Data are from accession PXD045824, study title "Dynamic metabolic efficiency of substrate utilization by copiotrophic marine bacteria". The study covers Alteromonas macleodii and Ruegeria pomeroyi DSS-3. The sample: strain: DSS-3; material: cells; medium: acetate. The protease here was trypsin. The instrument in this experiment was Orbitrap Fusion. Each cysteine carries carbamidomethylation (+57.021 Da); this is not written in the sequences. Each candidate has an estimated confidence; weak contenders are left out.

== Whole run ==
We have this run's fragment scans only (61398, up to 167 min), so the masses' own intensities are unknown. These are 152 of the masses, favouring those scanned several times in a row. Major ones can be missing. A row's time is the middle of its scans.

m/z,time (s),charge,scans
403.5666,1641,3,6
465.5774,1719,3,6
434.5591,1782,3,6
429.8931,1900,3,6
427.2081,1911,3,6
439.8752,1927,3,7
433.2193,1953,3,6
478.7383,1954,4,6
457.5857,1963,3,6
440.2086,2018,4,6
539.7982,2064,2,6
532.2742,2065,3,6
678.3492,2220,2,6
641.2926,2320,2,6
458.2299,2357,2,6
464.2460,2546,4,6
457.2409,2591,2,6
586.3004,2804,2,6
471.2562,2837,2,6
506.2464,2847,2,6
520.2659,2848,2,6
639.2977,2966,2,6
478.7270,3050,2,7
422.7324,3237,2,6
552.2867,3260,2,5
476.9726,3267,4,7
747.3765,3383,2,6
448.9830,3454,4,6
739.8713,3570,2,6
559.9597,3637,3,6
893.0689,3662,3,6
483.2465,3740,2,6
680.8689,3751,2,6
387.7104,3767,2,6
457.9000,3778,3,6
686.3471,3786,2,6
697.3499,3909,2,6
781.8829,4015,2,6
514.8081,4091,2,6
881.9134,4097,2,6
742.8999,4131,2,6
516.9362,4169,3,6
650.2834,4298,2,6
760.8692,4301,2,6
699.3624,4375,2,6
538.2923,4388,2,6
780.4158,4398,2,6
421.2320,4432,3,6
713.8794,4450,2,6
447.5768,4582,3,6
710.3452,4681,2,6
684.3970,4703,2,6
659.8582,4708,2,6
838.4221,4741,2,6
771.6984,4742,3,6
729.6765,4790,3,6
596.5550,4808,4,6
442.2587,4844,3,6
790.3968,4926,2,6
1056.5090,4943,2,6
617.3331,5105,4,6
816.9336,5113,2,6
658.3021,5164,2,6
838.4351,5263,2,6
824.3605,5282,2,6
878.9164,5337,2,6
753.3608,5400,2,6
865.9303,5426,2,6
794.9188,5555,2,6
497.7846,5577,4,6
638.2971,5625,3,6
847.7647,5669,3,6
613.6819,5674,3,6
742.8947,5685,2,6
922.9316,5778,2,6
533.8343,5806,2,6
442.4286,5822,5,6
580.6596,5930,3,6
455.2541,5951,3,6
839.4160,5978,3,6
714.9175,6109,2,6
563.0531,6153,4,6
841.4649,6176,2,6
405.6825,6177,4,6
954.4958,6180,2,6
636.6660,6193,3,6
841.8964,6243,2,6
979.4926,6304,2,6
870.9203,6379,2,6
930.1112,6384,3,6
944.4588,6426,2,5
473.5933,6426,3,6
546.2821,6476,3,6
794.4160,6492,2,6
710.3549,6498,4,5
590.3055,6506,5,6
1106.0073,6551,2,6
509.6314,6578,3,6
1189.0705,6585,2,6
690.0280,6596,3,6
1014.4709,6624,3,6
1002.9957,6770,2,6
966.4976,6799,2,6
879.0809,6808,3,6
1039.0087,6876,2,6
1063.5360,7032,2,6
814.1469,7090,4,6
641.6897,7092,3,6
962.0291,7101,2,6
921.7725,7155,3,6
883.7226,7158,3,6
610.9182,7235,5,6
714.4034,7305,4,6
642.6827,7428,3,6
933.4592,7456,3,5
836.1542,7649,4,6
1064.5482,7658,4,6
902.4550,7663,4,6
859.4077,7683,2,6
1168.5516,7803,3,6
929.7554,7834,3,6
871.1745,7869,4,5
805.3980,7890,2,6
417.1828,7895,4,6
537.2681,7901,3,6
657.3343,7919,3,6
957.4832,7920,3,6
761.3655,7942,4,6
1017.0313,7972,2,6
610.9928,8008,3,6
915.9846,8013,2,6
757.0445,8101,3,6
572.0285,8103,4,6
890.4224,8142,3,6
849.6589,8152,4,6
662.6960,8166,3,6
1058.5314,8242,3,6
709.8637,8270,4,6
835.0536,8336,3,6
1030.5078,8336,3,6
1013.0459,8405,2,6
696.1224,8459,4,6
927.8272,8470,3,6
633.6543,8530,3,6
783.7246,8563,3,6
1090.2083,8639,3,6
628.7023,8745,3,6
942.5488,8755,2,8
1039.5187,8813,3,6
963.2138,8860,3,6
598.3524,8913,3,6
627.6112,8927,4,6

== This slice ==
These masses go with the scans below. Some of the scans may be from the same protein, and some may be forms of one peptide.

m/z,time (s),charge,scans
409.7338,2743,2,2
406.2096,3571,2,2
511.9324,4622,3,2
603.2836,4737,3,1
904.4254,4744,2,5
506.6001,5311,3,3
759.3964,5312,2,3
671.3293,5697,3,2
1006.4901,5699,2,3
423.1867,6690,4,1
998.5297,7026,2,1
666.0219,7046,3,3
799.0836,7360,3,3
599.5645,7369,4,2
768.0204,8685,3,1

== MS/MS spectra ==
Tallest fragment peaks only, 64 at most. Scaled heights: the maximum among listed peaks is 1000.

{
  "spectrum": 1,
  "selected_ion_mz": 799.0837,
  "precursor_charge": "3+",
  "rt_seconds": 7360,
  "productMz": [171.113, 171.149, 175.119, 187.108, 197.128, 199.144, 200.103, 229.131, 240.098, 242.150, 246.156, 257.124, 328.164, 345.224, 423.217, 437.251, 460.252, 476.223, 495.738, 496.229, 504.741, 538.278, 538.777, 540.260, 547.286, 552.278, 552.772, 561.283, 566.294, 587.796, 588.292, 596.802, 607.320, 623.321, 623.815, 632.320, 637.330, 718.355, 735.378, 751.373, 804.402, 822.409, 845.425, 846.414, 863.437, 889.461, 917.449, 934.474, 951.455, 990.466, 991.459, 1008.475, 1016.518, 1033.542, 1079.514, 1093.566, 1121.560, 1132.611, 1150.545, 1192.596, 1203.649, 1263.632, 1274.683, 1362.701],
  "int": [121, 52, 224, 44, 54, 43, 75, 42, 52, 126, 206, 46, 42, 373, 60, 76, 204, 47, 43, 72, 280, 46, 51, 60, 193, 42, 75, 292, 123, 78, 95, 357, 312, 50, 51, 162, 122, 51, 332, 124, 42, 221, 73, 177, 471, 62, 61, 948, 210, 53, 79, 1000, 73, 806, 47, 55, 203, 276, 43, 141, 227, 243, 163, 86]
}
Peptide matches: {"SVIHEANAEGIAAVVAQQFDVAR": "99%"}
From: fructose-bisphosphate aldolase (fda, Q5LS70)
Annotation: [(1008.48, "b10"), (934.47, "y8"), (1033.54, "y9"), (863.44, "y7"), (345.22, "y3"), (596.80, "b12++"), (735.38, "y6"), (607.32, "y5"), (561.28, "b11++"), (504.74, "b10++"), (1132.61, "y10"), (1263.63, "b13"), (1203.65, "y11"), (175.12, "y1"), (822.41, "b8"), (951.46, "b9"), (246.16, "y2"), (460.25, "y4"), (1121.56, "b11"), (846.41, "y7-NH3"), (1274.68, "y12"), (632.32, "b13++"), (1192.60, "b12"), (242.15, "int(GIA)"), (751.37, "b7"), (566.29, "b5"), (637.33, "b6"), (171.11, "int(GI)"), (588.29, "b12-NH3++"), (1362.70, "b14"), (587.80, "b12-H2O++"), (437.25, "b4"), (552.77, "b11-NH3++"), (200.10, "int(AQ)"), (845.43, "y7-H2O"), (1016.52, "y9-NH3"), (496.23, "b10-NH3++"), (917.45, "y8-NH3"), (423.22, "y7-H2O++"), (1093.57, "a11"), (990.47, "b10-H2O"), (171.15, "int(VV-CO)"), (718.36, "y6-NH3"), (623.32, "b13-H2O++"), (257.12, "int(QQ)"), (187.11, "b2"), (495.74, "b10-H2O++"), (199.14, "int(VV)"), (229.13, "y2-NH3"), (328.16, "int(AQQ)"), (804.40, "b8-H2O"), (552.28, "b11-H2O++")]

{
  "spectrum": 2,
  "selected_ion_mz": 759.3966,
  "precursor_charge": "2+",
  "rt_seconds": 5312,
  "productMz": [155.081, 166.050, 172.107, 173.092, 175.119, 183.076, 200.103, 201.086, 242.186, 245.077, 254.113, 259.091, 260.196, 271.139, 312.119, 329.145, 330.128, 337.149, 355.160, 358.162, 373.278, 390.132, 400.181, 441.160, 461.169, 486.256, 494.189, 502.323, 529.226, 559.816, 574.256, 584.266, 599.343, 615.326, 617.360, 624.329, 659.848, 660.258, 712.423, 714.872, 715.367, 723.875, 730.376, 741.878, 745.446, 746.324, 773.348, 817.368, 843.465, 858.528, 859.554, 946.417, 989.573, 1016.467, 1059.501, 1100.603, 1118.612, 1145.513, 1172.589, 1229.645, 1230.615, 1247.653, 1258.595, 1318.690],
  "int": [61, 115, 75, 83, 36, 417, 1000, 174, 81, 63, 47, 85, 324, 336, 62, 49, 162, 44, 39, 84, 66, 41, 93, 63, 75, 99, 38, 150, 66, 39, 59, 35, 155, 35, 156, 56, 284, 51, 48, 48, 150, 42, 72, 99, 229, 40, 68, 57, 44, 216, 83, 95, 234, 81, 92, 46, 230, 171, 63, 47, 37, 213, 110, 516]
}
Peptide matches: {"AQAEEMLKDEILK": "99%"}
From: fructose-bisphosphate aldolase (fda, Q5LS70)
Annotation: [(200.10, "b2"), (1318.69, "y11"), (183.08, "b2-NH3"), (271.14, "b3"), (260.20, "y2"), (659.85, "y11++"), (989.57, "y8"), (1118.61, "y9"), (745.45, "y6"), (858.53, "y7"), (1247.65, "y10"), (201.09, "int(AE)"), (1145.51, "b10"), (330.13, "int(AEE)"), (599.34, "y5-H2O"), (502.32, "y4"), (715.37, "y12-NH3++"), (1258.60, "b11"), (486.26, "int(LKDE)"), (400.18, "b4"), (259.09, "int(EE)"), (358.16, "int(DEI)"), (173.09, "int(AE-CO)"), (242.19, "y2-H2O"), (1016.47, "b9"), (172.11, "a2"), (461.17, "int(AEEM)"), (773.35, "b7"), (373.28, "y3"), (529.23, "b5"), (245.08, "int(DE)"), (312.12, "int(AEE-H2O)"), (624.33, "y10++"), (660.26, "b6"), (329.15, "int(QAE)"), (714.87, "y12-H2O++"), (1229.65, "y10-H2O"), (254.11, "b3-NH3"), (1100.60, "y9-H2O"), (723.88, "y12++"), (390.13, "int(EEM)"), (615.33, "y10-H2O++")]

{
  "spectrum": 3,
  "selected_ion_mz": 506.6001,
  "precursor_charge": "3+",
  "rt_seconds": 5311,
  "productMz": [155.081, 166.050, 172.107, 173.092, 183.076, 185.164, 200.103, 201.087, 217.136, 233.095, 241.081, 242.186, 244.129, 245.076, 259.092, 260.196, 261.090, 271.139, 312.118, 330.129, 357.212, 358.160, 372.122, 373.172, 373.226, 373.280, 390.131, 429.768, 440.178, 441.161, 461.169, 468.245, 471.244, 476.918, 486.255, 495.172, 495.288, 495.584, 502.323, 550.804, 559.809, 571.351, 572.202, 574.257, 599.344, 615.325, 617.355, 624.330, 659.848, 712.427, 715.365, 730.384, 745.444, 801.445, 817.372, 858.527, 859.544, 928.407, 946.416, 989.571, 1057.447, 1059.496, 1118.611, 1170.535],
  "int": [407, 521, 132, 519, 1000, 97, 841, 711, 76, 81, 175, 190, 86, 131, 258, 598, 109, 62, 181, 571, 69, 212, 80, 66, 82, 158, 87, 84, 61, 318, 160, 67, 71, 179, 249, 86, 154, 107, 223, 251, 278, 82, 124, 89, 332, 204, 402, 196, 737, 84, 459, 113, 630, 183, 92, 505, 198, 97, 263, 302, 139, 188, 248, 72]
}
The same neutral mass as scan 2, at another charge and at about the same time. Recurring here: that scan's y3, y4, y6, y7, y8, y9, y10++ and y11++.
Peptide matches: {"AQAEEMLKDEILK": "99%"}
From: fructose-bisphosphate aldolase (fda, Q5LS70)
Annotation: [(183.08, "b2-NH3"), (200.10, "b2"), (659.85, "y11++"), (201.09, "int(AE)"), (745.44, "y6"), (260.20, "y2"), (330.13, "int(AEE)"), (173.09, "int(AE-CO)"), (858.53, "y7"), (715.37, "y12-NH3++"), (617.36, "y5"), (599.34, "y5-H2O"), (989.57, "y8"), (559.81, "y9++"), (259.09, "int(EE)"), (550.80, "y9-H2O++"), (486.26, "int(LKDE)"), (1118.61, "y9"), (502.32, "y4"), (358.16, "int(DEI)"), (615.33, "y10-H2O++"), (624.33, "y10++"), (242.19, "y2-H2O"), (312.12, "int(AEE-H2O)"), (241.08, "int(EE-H2O)"), (461.17, "int(AEEM)"), (373.28, "y3"), (495.29, "y8++"), (172.11, "a2"), (245.08, "int(DE)"), (261.09, "int(EM)"), (390.13, "int(EEM)"), (244.13, "int(KD)"), (429.77, "y7++"), (373.23, "y6++"), (233.10, "int(EM-CO)"), (372.12, "int(EEM-H2O)"), (471.24, "int(DEIL)"), (357.21, "int(LKD)"), (373.17, "int(KDE)"), (271.14, "b3")]

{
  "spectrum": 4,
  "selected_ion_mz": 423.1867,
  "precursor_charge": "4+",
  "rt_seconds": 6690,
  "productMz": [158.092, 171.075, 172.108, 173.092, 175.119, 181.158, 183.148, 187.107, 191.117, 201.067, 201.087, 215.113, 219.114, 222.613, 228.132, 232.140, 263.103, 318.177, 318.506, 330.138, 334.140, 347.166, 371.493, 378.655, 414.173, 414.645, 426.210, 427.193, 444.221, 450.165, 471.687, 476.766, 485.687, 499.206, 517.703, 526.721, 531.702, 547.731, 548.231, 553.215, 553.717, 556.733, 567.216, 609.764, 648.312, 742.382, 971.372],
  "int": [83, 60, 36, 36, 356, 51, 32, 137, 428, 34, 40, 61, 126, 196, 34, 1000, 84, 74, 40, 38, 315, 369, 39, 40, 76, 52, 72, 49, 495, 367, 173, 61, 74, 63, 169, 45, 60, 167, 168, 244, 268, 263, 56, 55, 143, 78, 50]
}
Peptide matches: {"RSAEDDHTAGCSDLR": "60%"}
From: Uncharacterized protein (KBY27_22365, A0A9Q3WS91), if the peptide is right
Annotation: [(444.22, "b4"), (175.12, "y1"), (222.61, "b4++"), (158.09, "b3++"), (426.21, "b4-H2O"), (427.19, "b4-NH3")]

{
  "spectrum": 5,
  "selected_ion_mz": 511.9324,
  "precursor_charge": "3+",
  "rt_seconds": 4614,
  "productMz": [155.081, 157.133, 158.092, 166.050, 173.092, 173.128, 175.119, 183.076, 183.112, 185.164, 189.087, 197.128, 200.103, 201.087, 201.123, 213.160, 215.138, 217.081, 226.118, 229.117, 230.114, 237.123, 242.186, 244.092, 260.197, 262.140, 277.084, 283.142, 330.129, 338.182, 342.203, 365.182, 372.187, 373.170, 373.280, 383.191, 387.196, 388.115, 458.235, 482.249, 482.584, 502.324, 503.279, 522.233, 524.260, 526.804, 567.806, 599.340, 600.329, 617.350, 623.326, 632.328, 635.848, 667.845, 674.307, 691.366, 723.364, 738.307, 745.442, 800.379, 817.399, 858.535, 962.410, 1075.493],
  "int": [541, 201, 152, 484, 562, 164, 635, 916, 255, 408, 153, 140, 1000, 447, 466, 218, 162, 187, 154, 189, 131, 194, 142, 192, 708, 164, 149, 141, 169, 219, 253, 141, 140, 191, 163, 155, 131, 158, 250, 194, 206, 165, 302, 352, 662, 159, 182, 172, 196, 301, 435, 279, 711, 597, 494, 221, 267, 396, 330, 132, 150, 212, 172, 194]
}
Relative to scan 2, this peptide measures about 16.00 Da heavier. The peaks in common include scan 2's b2, y2, y3, y4, y6 and y7. Shifted by that mass, divided by the ion's charge: scan 2's y10++ to 632.33, y11++ to 667.85.
Peptide matches: {"AQAEEM[+15.9949]LKDEILK": "99%"}
From: fructose-bisphosphate aldolase (fda, Q5LS70)
Annotation: [(200.10, "b2"), (183.08, "b2-NH3"), (635.85, "y11-CH4SO++"), (260.20, "y2"), (667.85, "y11++"), (623.33, "y10-H2O++"), (745.44, "y6"), (617.35, "y5"), (632.33, "y10++"), (723.36, "y12-NH3++"), (858.54, "y7"), (600.33, "y5-NH3"), (373.17, "int(KDE)"), (567.81, "y9++"), (599.34, "y5-H2O"), (330.13, "int(AEE)"), (502.32, "y4"), (373.28, "y3"), (242.19, "y2-H2O")]

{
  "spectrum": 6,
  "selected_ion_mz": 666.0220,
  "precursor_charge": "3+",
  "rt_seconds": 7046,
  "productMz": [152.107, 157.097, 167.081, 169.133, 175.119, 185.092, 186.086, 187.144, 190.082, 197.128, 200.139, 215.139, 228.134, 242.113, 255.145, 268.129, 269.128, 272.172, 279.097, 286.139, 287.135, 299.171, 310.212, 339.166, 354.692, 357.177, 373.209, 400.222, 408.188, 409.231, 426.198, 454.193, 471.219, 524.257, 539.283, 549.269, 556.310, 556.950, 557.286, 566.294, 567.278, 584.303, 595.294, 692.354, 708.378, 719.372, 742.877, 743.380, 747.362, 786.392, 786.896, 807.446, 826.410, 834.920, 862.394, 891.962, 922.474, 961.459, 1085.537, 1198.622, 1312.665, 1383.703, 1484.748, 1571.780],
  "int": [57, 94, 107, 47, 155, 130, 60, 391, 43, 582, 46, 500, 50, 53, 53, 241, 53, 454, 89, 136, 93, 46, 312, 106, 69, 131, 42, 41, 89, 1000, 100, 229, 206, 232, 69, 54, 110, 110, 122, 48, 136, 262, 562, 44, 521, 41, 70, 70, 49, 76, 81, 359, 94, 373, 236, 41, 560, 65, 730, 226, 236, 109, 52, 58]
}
Peptide matches: {"LTIPSTANLYDVLADHPR": "99%"}
From: fructose-bisphosphate aldolase (fda, Q5LS70)
Annotation: [(409.23, "y3"), (1085.54, "y9"), (197.13, "b2-H2O"), (595.29, "y5"), (922.47, "y8"), (708.38, "y6"), (215.14, "b2"), (272.17, "y2"), (187.14, "a2"), (834.92, "y15++"), (807.45, "y7"), (310.21, "b3-H2O"), (584.30, "int(PSTANL)"), (268.13, "int(PST-H2O)"), (1312.67, "y11"), (524.26, "y4"), (1198.62, "y10"), (471.22, "int(PSTAN)"), (175.12, "y1"), (286.14, "int(PST)"), (357.18, "int(PSTA)"), (185.09, "int(PS)"), (557.29, "y15+++ isotope"), (556.95, "y15+++"), (1383.70, "y12"), (167.08, "int(PS-H2O)"), (157.10, "int(PS-CO)"), (826.41, "y15-NH3++"), (287.14, "int(TAN)"), (279.10, "int(YD)"), (786.90, "y14++ isotope"), (786.39, "y14++"), (742.88, "y13++"), (743.38, "y13++ isotope"), (354.69, "y6++"), (186.09, "int(AN)"), (1571.78, "y14"), (255.15, "y2-NH3"), (1484.75, "y13"), (228.13, "int(NL)"), (299.17, "int(ANL)"), (200.14, "int(NL-CO)"), (692.35, "y12++"), (400.22, "int(TANL)")]

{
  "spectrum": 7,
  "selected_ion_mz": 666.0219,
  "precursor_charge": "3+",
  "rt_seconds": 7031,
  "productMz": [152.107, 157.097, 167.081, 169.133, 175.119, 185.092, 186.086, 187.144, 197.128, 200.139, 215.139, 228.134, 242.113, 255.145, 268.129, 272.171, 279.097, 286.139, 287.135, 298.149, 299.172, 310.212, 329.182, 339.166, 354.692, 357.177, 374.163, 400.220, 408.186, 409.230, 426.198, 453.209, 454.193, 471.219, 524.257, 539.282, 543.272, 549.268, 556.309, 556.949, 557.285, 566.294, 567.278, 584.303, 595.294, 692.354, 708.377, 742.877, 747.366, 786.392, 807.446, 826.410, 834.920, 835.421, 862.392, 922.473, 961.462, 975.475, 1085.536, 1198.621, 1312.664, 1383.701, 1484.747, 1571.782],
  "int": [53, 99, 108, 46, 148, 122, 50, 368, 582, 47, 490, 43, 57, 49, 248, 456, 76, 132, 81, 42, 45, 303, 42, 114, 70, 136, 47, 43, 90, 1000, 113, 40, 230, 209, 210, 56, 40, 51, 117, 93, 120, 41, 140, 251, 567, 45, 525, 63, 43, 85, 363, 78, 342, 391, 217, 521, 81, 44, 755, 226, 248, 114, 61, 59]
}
The same precursor as scan 6 and at about the same time. Recurring here: that scan's y12, y12++, y13, y13++, y14, y14++, y15++ and y15+++.
Peptide matches: {"LTIPSTANLYDVLADHPR": "99%"}
From: fructose-bisphosphate aldolase (fda, Q5LS70)
Annotation: [(409.23, "y3"), (1085.54, "y9"), (197.13, "b2-H2O"), (595.29, "y5"), (708.38, "y6"), (922.47, "y8"), (215.14, "b2"), (272.17, "y2"), (835.42, "y15++ isotope"), (187.14, "a2"), (807.45, "y7"), (834.92, "y15++"), (310.21, "b3-H2O"), (584.30, "int(PSTANL)"), (268.13, "int(PST-H2O)"), (1312.66, "y11"), (1198.62, "y10"), (524.26, "y4"), (471.22, "int(PSTAN)"), (175.12, "y1"), (357.18, "int(PSTA)"), (286.14, "int(PST)"), (185.09, "int(PS)"), (557.29, "y15+++ isotope"), (1383.70, "y12"), (167.08, "int(PS-H2O)"), (157.10, "int(PS-CO)"), (556.95, "y15+++"), (786.39, "y14++"), (287.14, "int(TAN)"), (826.41, "y15-NH3++"), (279.10, "int(YD)"), (354.69, "y6++"), (742.88, "y13++"), (1484.75, "y13"), (1571.78, "y14"), (186.09, "int(AN)"), (255.15, "y2-NH3"), (200.14, "int(NL-CO)"), (299.17, "int(ANL)"), (692.35, "y12++"), (400.22, "int(TANL)"), (228.13, "int(NL)"), (298.15, "y5++"), (543.27, "y9++")]

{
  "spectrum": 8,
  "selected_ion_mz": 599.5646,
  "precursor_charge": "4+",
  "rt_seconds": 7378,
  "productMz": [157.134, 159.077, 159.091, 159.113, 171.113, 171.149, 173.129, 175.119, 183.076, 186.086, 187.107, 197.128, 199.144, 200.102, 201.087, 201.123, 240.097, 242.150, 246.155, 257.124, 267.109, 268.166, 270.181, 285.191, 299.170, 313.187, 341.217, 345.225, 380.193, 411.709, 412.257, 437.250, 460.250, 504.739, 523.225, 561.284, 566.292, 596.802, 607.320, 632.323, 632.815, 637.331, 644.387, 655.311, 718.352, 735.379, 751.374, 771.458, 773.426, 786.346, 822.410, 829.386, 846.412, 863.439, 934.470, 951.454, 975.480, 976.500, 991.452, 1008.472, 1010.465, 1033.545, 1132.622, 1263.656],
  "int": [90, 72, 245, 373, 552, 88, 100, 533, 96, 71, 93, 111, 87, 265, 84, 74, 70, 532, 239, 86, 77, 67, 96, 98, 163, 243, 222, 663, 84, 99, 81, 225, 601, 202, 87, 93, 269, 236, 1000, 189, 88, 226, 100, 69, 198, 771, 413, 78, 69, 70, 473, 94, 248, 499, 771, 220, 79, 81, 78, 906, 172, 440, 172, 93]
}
The same neutral mass as scan 1, in a different charge state and at about the same time. The peaks in common include scan 1's y3, y4, y5, y6, y7, y8, y9 and y10.
Peptide matches: {"SVIHEANAEGIAAVVAQQFDVAR": "99%"}
From: fructose-bisphosphate aldolase (fda, Q5LS70)
Annotation: [(607.32, "y5"), (1008.47, "b10"), (735.38, "y6"), (934.47, "y8"), (345.23, "y3"), (460.25, "y4"), (171.11, "int(GI)"), (175.12, "y1"), (242.15, "int(GIA)"), (863.44, "y7"), (822.41, "b8"), (1033.55, "y9"), (751.37, "b7"), (159.11, "a2"), (566.29, "b5"), (200.10, "int(AQ)"), (846.41, "y7-NH3"), (313.19, "int(GIAA)"), (246.16, "y2"), (596.80, "b12++"), (637.33, "b6"), (437.25, "b4"), (341.22, "int(AAVV)"), (951.45, "b9"), (504.74, "b10++"), (718.35, "y6-NH3"), (632.32, "b13++"), (1132.62, "y10"), (299.17, "int(VAQ)"), (411.71, "b8++"), (270.18, "int(AVV)"), (183.08, "int(EA-H2O)"), (187.11, "b2"), (561.28, "b11++"), (171.15, "int(VV-CO)"), (199.14, "int(VV)"), (257.12, "int(QQ)"), (201.09, "int(EA)"), (380.19, "int(IHE)"), (991.45, "b10-NH3"), (267.11, "int(HE)"), (186.09, "int(AN)")]

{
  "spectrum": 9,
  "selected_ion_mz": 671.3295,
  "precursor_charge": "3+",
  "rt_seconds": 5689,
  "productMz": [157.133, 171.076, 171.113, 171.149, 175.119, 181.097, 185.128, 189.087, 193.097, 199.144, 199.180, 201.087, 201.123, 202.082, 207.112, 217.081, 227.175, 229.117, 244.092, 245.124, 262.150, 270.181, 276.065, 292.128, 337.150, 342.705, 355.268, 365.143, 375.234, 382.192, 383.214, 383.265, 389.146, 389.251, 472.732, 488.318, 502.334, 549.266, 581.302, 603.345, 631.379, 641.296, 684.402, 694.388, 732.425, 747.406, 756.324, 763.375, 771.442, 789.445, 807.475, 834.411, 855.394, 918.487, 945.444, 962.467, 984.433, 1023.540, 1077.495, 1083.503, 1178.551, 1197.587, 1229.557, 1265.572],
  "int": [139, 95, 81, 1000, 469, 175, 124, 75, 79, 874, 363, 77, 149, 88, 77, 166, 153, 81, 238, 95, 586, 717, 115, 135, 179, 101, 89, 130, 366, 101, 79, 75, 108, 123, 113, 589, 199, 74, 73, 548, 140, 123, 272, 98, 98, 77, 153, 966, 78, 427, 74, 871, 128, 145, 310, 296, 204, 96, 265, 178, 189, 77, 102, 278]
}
Peptide matches: {"VVALSGGYSTDQACDLLSR": "99%"}
From: fructose-bisphosphate aldolase (fda, Q5LS70)
Annotation: [(171.15, "a2"), (763.38, "y6"), (199.14, "b2"), (834.41, "y7"), (270.18, "b3"), (488.32, "y4"), (262.15, "y2"), (603.35, "y5"), (175.12, "y1"), (375.23, "y3"), (945.44, "y8-NH3"), (962.47, "y8"), (1265.57, "y11"), (1077.50, "y9"), (244.09, "int(DQ)"), (217.08, "int(TD)"), (201.12, "int(LS)"), (157.13, "int(AL-CO)"), (365.14, "int(SGGY)"), (185.13, "int(AL)"), (276.07, "int(CD)"), (472.73, "y8-H2O++"), (389.15, "int(CDL)"), (382.19, "y6++"), (245.12, "y2-NH3"), (171.08, "int(ST-H2O)"), (355.27, "a4"), (202.08, "int(SGG)"), (229.12, "int(DL)"), (171.11, "int(VA)"), (747.41, "b8"), (383.27, "b4"), (189.09, "int(ST)")]
Probable second peptide in the scan: ILSGHSVLTDAEGTEITLR, charge 3, m/z 671.36; its peaks: b2 227.18, y3 389.25, y4 502.33, y5 631.38, b7 694.39, y6 732.43, y7 789.45, b8 807.48, y8 918.49, b10 1023.54

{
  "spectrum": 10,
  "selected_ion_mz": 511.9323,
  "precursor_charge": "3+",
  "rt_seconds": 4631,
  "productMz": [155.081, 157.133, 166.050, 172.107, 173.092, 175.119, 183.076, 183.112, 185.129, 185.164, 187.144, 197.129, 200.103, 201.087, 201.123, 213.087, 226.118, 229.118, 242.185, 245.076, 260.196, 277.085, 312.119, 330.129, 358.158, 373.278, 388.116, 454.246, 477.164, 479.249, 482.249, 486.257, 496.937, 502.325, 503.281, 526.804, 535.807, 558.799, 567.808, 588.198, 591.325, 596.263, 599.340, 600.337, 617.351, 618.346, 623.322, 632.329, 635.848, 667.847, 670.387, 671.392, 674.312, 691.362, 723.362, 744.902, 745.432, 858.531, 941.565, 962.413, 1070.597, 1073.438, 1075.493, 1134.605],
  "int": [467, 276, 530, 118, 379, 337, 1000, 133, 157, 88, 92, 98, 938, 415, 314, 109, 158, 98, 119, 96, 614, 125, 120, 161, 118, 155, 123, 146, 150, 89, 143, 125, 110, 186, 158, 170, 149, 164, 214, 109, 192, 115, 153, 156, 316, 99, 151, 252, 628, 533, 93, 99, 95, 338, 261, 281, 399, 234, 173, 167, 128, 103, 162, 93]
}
Same precursor as scan 5 and at about the same time. The peaks in common include that scan's y2, y3, y4, y5, y7, y9++, y10++ and y11++.
Peptide matches: {"AQAEEM[+15.9949]LKDEILK": "99%"}
From: fructose-bisphosphate aldolase (fda, Q5LS70)
Annotation: [(183.08, "b2-NH3"), (200.10, "b2"), (635.85, "y11-CH4SO++"), (260.20, "y2"), (667.85, "y11++"), (201.09, "int(AE)"), (173.09, "int(AE-CO)"), (617.35, "y5"), (723.36, "y12-NH3++"), (632.33, "y10++"), (858.53, "y7"), (567.81, "y9++"), (502.33, "y4"), (941.57, "y8-CH4SO"), (558.80, "y9-H2O++"), (330.13, "int(AEE)"), (503.28, "y8++"), (373.28, "y3"), (599.34, "y5-H2O"), (623.32, "y10-H2O++"), (477.16, "int(AEEM[+15.9949])"), (535.81, "y9-CH4SO++"), (277.09, "int(EM[+15.9949])"), (486.26, "int(LKDE)"), (312.12, "int(AEE-H2O)"), (242.19, "y2-H2O"), (358.16, "int(DEI)"), (172.11, "a2"), (245.08, "int(DE)"), (1134.61, "y9"), (187.14, "y3++")]

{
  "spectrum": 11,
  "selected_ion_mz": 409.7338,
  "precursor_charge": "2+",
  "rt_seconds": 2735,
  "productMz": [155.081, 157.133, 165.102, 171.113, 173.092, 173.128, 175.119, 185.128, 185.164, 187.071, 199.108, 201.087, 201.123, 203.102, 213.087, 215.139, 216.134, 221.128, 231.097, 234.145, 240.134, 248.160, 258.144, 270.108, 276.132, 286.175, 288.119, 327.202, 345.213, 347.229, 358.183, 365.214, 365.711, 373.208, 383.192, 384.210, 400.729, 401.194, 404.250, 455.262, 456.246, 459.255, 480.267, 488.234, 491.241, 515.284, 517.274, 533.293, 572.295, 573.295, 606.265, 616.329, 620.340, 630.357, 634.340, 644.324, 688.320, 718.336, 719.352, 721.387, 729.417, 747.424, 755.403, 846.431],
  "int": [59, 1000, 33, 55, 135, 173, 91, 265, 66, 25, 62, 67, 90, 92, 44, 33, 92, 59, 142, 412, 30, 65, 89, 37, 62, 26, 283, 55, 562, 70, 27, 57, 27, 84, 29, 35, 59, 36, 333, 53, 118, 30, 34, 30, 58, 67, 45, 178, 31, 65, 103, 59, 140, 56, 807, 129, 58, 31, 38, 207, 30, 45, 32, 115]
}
Peptide matches: {"ALTEGLSK": "99%"}
From: fructose-bisphosphate aldolase (fda, Q5LS70)
Annotation: [(157.13, "a2"), (634.34, "y6"), (234.15, "y2"), (404.25, "y4"), (288.12, "int(TEG)"), (185.13, "b2"), (533.29, "y5"), (173.13, "int(LS-CO)"), (231.10, "int(TE)"), (203.10, "int(TE-CO)"), (216.13, "y2-H2O"), (201.12, "int(LS)"), (258.14, "y5-H2O++"), (347.23, "y3"), (515.28, "y5-H2O"), (400.73, "precursor-H2O++"), (616.33, "y6-H2O"), (365.21, "y7-H2O++"), (171.11, "int(GL)"), (747.42, "y7"), (213.09, "int(TE-H2O)"), (270.11, "int(TEG-H2O)"), (215.14, "int(LT)"), (729.42, "y7-H2O"), (286.18, "b3"), (187.07, "int(EG)")]

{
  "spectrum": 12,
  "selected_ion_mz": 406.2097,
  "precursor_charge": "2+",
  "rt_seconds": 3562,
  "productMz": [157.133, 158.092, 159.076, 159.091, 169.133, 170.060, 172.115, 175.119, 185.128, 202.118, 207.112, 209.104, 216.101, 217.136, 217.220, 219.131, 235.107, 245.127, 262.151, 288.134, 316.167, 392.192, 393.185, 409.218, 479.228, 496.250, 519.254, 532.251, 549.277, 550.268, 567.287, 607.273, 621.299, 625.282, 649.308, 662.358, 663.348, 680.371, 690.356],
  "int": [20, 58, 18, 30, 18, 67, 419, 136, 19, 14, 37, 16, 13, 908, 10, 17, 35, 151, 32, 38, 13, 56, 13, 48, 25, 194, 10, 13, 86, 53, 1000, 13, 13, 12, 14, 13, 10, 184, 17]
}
Peptide matches: {"MIASFSR": "99%"}
From: fructose-bisphosphate aldolase (fda, Q5LS70)
Annotation: [(567.29, "y5"), (217.14, "a2"), (496.25, "y4"), (680.37, "y6"), (175.12, "y1"), (549.28, "y5-H2O"), (158.09, "y1-NH3"), (392.19, "y3-NH3"), (550.27, "b5"), (409.22, "y3"), (207.11, "int(SF-CO)"), (235.11, "int(SF)"), (262.15, "y2"), (479.23, "y4-NH3"), (157.13, "int(IA-CO)"), (185.13, "int(IA)"), (159.08, "int(AS)"), (316.17, "b3"), (662.36, "y6-H2O"), (663.35, "y6-NH3")]

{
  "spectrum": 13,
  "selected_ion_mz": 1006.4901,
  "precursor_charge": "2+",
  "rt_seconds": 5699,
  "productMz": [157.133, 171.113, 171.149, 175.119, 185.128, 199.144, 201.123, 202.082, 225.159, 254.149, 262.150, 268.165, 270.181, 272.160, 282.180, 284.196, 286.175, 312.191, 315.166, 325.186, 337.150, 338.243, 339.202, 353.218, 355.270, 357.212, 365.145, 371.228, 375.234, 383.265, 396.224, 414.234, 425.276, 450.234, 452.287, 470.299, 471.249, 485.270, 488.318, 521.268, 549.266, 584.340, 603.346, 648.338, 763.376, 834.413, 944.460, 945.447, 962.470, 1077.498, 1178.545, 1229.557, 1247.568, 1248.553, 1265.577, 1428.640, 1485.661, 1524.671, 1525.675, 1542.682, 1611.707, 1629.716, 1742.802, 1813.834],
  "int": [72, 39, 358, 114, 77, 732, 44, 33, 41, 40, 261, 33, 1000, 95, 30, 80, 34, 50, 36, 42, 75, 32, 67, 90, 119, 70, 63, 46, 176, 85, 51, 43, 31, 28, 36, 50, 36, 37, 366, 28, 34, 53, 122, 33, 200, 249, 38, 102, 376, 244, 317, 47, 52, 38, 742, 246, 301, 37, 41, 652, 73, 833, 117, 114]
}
The same neutral mass as scan 9, in a different charge state and at about the same time. The peaks in common include that scan's y3, y4, y5, y6, y7, y8, y9 and y11.
Peptide matches: {"VVALSGGYSTDQACDLLSR": "99%"}
From: fructose-bisphosphate aldolase (fda, Q5LS70)
Annotation: [(270.18, "b3"), (1629.72, "y15"), (1265.58, "y11"), (199.14, "b2"), (1542.68, "y14"), (962.47, "y8"), (488.32, "y4"), (171.15, "a2"), (1178.55, "y10"), (1485.66, "y13"), (262.15, "y2"), (834.41, "y7"), (1428.64, "y12"), (1077.50, "y9"), (763.38, "y6"), (375.23, "y3"), (603.35, "y5"), (355.27, "a4"), (1742.80, "y16"), (1813.83, "y17"), (175.12, "y1"), (945.45, "y8-NH3"), (272.16, "int(ALS)"), (383.27, "b4"), (284.20, "int(VAL)"), (185.13, "int(AL)"), (1611.71, "y15-H2O"), (157.13, "int(AL-CO)"), (365.15, "int(SGGY)"), (584.34, "b7"), (1247.57, "y11-H2O"), (470.30, "b5"), (371.23, "int(VALS)"), (201.12, "int(LS)"), (1525.68, "b15 isotope"), (254.15, "int(ALS-H2O)"), (171.11, "int(VA)"), (1248.55, "y11-NH3"), (944.46, "y8-H2O"), (1524.67, "b15"), (315.17, "int(LSGG)"), (452.29, "b5-H2O"), (202.08, "int(SGG)")]

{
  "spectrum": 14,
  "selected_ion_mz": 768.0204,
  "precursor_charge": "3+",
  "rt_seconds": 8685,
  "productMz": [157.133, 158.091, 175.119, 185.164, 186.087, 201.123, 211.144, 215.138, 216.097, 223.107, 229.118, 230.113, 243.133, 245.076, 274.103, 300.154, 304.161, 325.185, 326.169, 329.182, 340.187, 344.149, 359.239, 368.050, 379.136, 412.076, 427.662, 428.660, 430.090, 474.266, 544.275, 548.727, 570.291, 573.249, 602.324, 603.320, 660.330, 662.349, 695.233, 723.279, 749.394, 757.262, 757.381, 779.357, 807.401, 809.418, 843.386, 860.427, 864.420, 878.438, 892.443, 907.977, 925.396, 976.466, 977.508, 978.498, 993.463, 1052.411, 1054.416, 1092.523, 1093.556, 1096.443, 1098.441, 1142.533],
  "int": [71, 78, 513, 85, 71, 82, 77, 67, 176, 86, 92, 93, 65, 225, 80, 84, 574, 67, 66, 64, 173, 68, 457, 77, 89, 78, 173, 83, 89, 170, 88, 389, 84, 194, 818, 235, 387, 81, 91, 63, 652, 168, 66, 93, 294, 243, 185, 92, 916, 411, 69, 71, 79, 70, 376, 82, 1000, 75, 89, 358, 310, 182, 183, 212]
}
Peptide matches: not identified
A peptide near this m/z would explain some peaks: AAQDALSADLADLALGFGALDER, charge 3, m/z 768.38; its peaks: y1 175.12, y2 304.16, b6 570.29, y6 660.33, y7 807.40, b9 843.39, y8 864.42, y9 977.51, b12 1142.53

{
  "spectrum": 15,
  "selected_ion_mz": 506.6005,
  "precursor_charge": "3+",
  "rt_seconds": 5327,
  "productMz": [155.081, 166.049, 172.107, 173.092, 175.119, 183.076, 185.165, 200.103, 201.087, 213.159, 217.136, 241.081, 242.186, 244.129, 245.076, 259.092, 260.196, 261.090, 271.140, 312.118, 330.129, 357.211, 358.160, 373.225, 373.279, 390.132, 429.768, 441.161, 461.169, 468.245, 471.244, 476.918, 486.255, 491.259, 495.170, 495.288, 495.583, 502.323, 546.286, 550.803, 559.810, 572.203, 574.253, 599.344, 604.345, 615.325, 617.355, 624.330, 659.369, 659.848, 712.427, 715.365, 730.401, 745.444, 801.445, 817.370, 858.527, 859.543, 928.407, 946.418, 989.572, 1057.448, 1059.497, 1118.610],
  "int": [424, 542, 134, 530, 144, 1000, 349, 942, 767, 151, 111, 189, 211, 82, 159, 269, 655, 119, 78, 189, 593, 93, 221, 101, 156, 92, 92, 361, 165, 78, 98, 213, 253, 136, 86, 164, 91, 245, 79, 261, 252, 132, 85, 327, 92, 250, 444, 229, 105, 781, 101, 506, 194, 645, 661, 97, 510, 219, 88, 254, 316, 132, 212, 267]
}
The same neutral mass as scan 2, at another charge and at about the same time. Shared peaks include that scan's y3, y4, y6, y7, y8, y9, y10++ and y11++.
Peptide matches: {"AQAEEMLKDEILK": "99%"}
From: fructose-bisphosphate aldolase (fda, Q5LS70)
Annotation: [(183.08, "b2-NH3"), (200.10, "b2"), (659.85, "y11++"), (201.09, "int(AE)"), (260.20, "y2"), (745.44, "y6"), (330.13, "int(AEE)"), (173.09, "int(AE-CO)"), (858.53, "y7"), (715.37, "y12-NH3++"), (617.36, "y5"), (599.34, "y5-H2O"), (989.57, "y8"), (259.09, "int(EE)"), (1118.61, "y9"), (550.80, "y9-H2O++"), (486.26, "int(LKDE)"), (559.81, "y9++"), (615.33, "y10-H2O++"), (502.32, "y4"), (624.33, "y10++"), (358.16, "int(DEI)"), (242.19, "y2-H2O"), (241.08, "int(EE-H2O)"), (312.12, "int(AEE-H2O)"), (461.17, "int(AEEM)"), (495.29, "y8++"), (245.08, "int(DE)"), (373.28, "y3"), (172.11, "a2"), (261.09, "int(EM)"), (373.23, "y6++"), (471.24, "int(DEIL)"), (357.21, "int(LKD)"), (390.13, "int(EEM)"), (429.77, "y7++"), (244.13, "int(KD)"), (271.14, "b3")]

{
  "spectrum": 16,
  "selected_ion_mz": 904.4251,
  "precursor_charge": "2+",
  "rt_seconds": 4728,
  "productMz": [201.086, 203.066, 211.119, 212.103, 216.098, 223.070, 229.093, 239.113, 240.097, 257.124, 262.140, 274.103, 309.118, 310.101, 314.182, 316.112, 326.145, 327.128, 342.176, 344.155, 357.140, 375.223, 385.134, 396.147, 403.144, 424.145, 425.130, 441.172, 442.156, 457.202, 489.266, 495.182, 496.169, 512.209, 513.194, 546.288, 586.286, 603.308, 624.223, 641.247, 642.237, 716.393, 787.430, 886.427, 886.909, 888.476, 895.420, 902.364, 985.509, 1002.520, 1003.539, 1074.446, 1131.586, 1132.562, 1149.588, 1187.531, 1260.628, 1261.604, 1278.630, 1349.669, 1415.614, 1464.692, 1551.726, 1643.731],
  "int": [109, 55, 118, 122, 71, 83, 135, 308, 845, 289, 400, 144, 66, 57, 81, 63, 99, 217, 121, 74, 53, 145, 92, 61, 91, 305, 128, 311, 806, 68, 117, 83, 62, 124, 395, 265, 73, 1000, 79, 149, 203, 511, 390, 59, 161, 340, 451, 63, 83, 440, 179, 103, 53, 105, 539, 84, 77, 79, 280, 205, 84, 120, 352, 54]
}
Peptide matches: {"QQSDAEFNTALGGNIDK": "99%"}
From: fructose-bisphosphate aldolase (fda, Q5LS70)
Annotation: [(603.31, "y6"), (240.10, "b2-NH3"), (442.16, "b4-NH3"), (1149.59, "y11"), (716.39, "y7"), (895.42, "precursor-H2O++"), (1002.52, "y10"), (262.14, "y2"), (513.19, "b5-NH3"), (787.43, "y8"), (1551.73, "y15"), (888.48, "y9"), (441.17, "b4-H2O"), (239.11, "b2-H2O"), (257.12, "b2"), (1278.63, "y12"), (546.29, "y5"), (327.13, "b3-NH3"), (1349.67, "y13"), (642.24, "b6-NH3"), (641.25, "b6-H2O"), (375.22, "y3"), (274.10, "int(SDA)"), (229.09, "int(GGN)"), (512.21, "b5-H2O"), (342.18, "int(LGGN)"), (1464.69, "y14"), (489.27, "y4"), (201.09, "int(AE)"), (1132.56, "y11-NH3"), (1074.45, "b10-H2O"), (326.15, "b3-H2O"), (403.14, "int(SDAE)"), (1415.61, "b14-H2O"), (1187.53, "b11-H2O"), (1261.60, "y12-NH3"), (1260.63, "y12-H2O"), (344.16, "b3"), (586.29, "y6-NH3"), (216.10, "int(QS)"), (316.11, "int(DAE)"), (902.36, "b8-H2O"), (203.07, "int(SD)"), (1643.73, "b16-H2O"), (1131.59, "y11-H2O")]

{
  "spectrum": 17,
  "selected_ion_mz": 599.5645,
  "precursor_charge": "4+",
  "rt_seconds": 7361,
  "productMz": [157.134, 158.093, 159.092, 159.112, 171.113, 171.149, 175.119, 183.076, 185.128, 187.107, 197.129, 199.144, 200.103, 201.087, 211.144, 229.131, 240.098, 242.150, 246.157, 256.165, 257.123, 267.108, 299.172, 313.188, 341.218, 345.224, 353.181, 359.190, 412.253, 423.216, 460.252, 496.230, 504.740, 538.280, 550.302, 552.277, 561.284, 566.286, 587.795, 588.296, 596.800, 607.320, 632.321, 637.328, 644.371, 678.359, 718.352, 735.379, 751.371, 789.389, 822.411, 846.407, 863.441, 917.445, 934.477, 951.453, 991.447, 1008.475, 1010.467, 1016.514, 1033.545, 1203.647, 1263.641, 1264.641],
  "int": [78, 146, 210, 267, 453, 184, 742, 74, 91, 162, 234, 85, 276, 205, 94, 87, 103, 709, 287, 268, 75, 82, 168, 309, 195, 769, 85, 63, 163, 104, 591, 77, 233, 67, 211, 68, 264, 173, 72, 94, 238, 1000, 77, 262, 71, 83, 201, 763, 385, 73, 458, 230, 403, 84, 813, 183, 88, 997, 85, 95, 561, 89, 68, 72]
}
The same neutral mass as scan 1, in a different charge state and at about the same time. The peaks in common include scan 1's y3, y4, y5, y6, y7, y8, y9 and y11.
Peptide matches: {"SVIHEANAEGIAAVVAQQFDVAR": "99%"}
From: fructose-bisphosphate aldolase (fda, Q5LS70)
Annotation: [(607.32, "y5"), (1008.48, "b10"), (934.48, "y8"), (345.22, "y3"), (735.38, "y6"), (175.12, "y1"), (242.15, "int(GIA)"), (460.25, "y4"), (1033.55, "y9"), (822.41, "b8"), (171.11, "int(GI)"), (863.44, "y7"), (751.37, "b7"), (313.19, "int(GIAA)"), (246.16, "y2"), (200.10, "int(AQ)"), (256.17, "int(IAA)"), (159.11, "a2"), (561.28, "b11++"), (637.33, "b6"), (596.80, "b12++"), (504.74, "b10++"), (846.41, "y7-NH3"), (201.09, "int(EA)"), (718.35, "y6-NH3"), (341.22, "int(AAVV)"), (171.15, "int(VV-CO)"), (951.45, "b9"), (299.17, "int(VAQ)"), (187.11, "b2"), (158.09, "y1-NH3"), (423.22, "y7-H2O++"), (1016.51, "y9-NH3"), (588.30, "b12-NH3++"), (185.13, "int(IA)"), (1203.65, "y11"), (991.45, "b10-NH3"), (229.13, "y2-NH3"), (199.14, "int(VV)"), (917.45, "y8-NH3"), (267.11, "int(HE)"), (157.13, "int(IA-CO)"), (632.32, "b13++"), (496.23, "b10-NH3++"), (257.12, "int(QQ)"), (183.08, "int(EA-H2O)"), (587.80, "b12-H2O++"), (1264.64, "b13 isotope"), (552.28, "b11-H2O++"), (1263.64, "b13"), (359.19, "y6-H2O++")]

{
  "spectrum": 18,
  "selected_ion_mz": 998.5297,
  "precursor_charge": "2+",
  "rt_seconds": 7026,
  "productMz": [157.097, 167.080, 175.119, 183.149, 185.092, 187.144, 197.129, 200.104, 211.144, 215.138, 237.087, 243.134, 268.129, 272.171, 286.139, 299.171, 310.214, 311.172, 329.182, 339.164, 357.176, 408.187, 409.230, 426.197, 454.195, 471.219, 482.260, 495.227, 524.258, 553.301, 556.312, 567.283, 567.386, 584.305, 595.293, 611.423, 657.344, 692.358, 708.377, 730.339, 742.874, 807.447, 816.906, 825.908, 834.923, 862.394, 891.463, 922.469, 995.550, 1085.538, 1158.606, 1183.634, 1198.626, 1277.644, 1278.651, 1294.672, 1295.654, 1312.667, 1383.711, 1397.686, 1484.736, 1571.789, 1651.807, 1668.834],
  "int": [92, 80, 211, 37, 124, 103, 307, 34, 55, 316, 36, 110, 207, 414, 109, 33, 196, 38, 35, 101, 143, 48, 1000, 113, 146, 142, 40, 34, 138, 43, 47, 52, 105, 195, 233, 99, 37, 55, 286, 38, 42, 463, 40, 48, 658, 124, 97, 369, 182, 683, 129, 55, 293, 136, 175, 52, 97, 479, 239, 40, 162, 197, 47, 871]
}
Same neutral mass as scan 6, in a different charge state and at about the same time. The peaks in common include that scan's y10, y11, y12, y12++, y13, y13++, y14 and y15++.
Peptide matches: {"LTIPSTANLYDVLADHPR": "99%"}
From: fructose-bisphosphate aldolase (fda, Q5LS70)
Annotation: [(409.23, "y3"), (1668.83, "y15"), (1085.54, "y9"), (834.92, "y15++"), (1312.67, "y11"), (807.45, "y7"), (272.17, "y2"), (922.47, "y8"), (215.14, "b2"), (197.13, "b2-H2O"), (1198.63, "y10"), (708.38, "y6"), (1383.71, "y12"), (595.29, "y5"), (175.12, "y1"), (268.13, "int(PST-H2O)"), (1571.79, "y14"), (310.21, "b3-H2O"), (584.31, "int(PSTANL)"), (1484.74, "y13"), (357.18, "int(PSTA)"), (471.22, "int(PSTAN)"), (524.26, "y4"), (185.09, "int(PS)"), (286.14, "int(PST)"), (187.14, "a2"), (891.46, "y16++"), (1295.65, "y11-NH3"), (157.10, "int(PS-CO)"), (167.08, "int(PS-H2O)"), (211.14, "int(IP)"), (692.36, "y12++"), (1294.67, "y11-H2O"), (825.91, "y15-H2O++"), (1651.81, "y15-NH3"), (742.87, "y13++"), (183.15, "int(IP-CO)"), (299.17, "int(ANL)")]

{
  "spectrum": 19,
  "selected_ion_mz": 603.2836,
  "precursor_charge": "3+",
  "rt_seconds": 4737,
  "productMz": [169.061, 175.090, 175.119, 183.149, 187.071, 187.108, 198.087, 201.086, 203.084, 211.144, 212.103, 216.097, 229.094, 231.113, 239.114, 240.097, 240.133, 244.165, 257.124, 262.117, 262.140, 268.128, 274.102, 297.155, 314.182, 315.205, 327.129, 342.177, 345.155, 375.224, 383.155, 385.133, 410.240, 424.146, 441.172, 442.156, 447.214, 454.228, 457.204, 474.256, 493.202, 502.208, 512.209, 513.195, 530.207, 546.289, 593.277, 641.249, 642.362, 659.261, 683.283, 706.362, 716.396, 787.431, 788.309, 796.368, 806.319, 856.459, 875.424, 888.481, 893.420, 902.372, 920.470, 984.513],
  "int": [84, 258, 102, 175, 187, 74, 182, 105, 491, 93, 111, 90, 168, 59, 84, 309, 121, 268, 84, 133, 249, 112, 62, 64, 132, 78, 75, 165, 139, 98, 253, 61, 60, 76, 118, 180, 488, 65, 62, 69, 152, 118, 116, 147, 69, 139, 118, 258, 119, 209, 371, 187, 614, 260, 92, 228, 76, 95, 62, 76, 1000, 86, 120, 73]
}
The same neutral mass as scan 16, in a different charge state and at about the same time. The peaks in common include that scan's b2, y2, y3, y5, y7, y8 and y9.
Peptide matches: {"QQSDAEFNTALGGNIDK": "99%"}
From: fructose-bisphosphate aldolase (fda, Q5LS70)
Annotation: [(716.40, "y7"), (240.10, "b2-NH3"), (787.43, "y8"), (641.25, "b6-H2O"), (262.14, "y2"), (659.26, "b6"), (442.16, "b4-NH3"), (229.09, "int(GGN)"), (342.18, "int(LGGN)"), (513.20, "b5-NH3"), (546.29, "y5"), (441.17, "b4-H2O"), (512.21, "b5-H2O"), (375.22, "y3"), (788.31, "b7-H2O"), (902.37, "b8-H2O"), (239.11, "b2-H2O"), (257.12, "b2"), (888.48, "y9"), (806.32, "b7"), (327.13, "b3-NH3"), (984.51, "y10-H2O"), (274.10, "int(SDA)")]

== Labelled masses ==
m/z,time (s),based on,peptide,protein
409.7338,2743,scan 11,ALTEGLSK,fda
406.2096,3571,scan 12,MIASFSR,fda
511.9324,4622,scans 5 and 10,AQAEEM[+15.9949]LKDEILK,fda
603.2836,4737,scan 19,QQSDAEFNTALGGNIDK,fda
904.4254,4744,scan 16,QQSDAEFNTALGGNIDK,fda
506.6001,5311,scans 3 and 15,AQAEEMLKDEILK,fda
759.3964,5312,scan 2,AQAEEMLKDEILK,fda
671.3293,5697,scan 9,VVALSGGYSTDQACDLLSR,fda
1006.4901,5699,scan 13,VVALSGGYSTDQACDLLSR,fda
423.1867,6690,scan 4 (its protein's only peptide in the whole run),RSAEDDHTAGCSDLR (uncertain),"Uncharacterized protein (A0A9Q3WS91), if the peptide is right (rests on one peptide)"
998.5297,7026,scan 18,LTIPSTANLYDVLADHPR,fda
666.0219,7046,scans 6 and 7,LTIPSTANLYDVLADHPR,fda
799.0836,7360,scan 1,SVIHEANAEGIAAVVAQQFDVAR,fda
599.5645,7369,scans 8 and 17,SVIHEANAEGIAAVVAQQFDVAR,fda
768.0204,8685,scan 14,no label,-

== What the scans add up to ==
- Scans 1, 2, 3, 5, 6, 7, 8, 9, 10, 11, 12, 13, 15, 16, 17, 18 and 19: 7 peptides of fructose-bisphosphate aldolase (fda, Q5LS70). These scans cover residues 141-163, 186-198, 213-230, 234-252 and 256-287 of its 293 residues.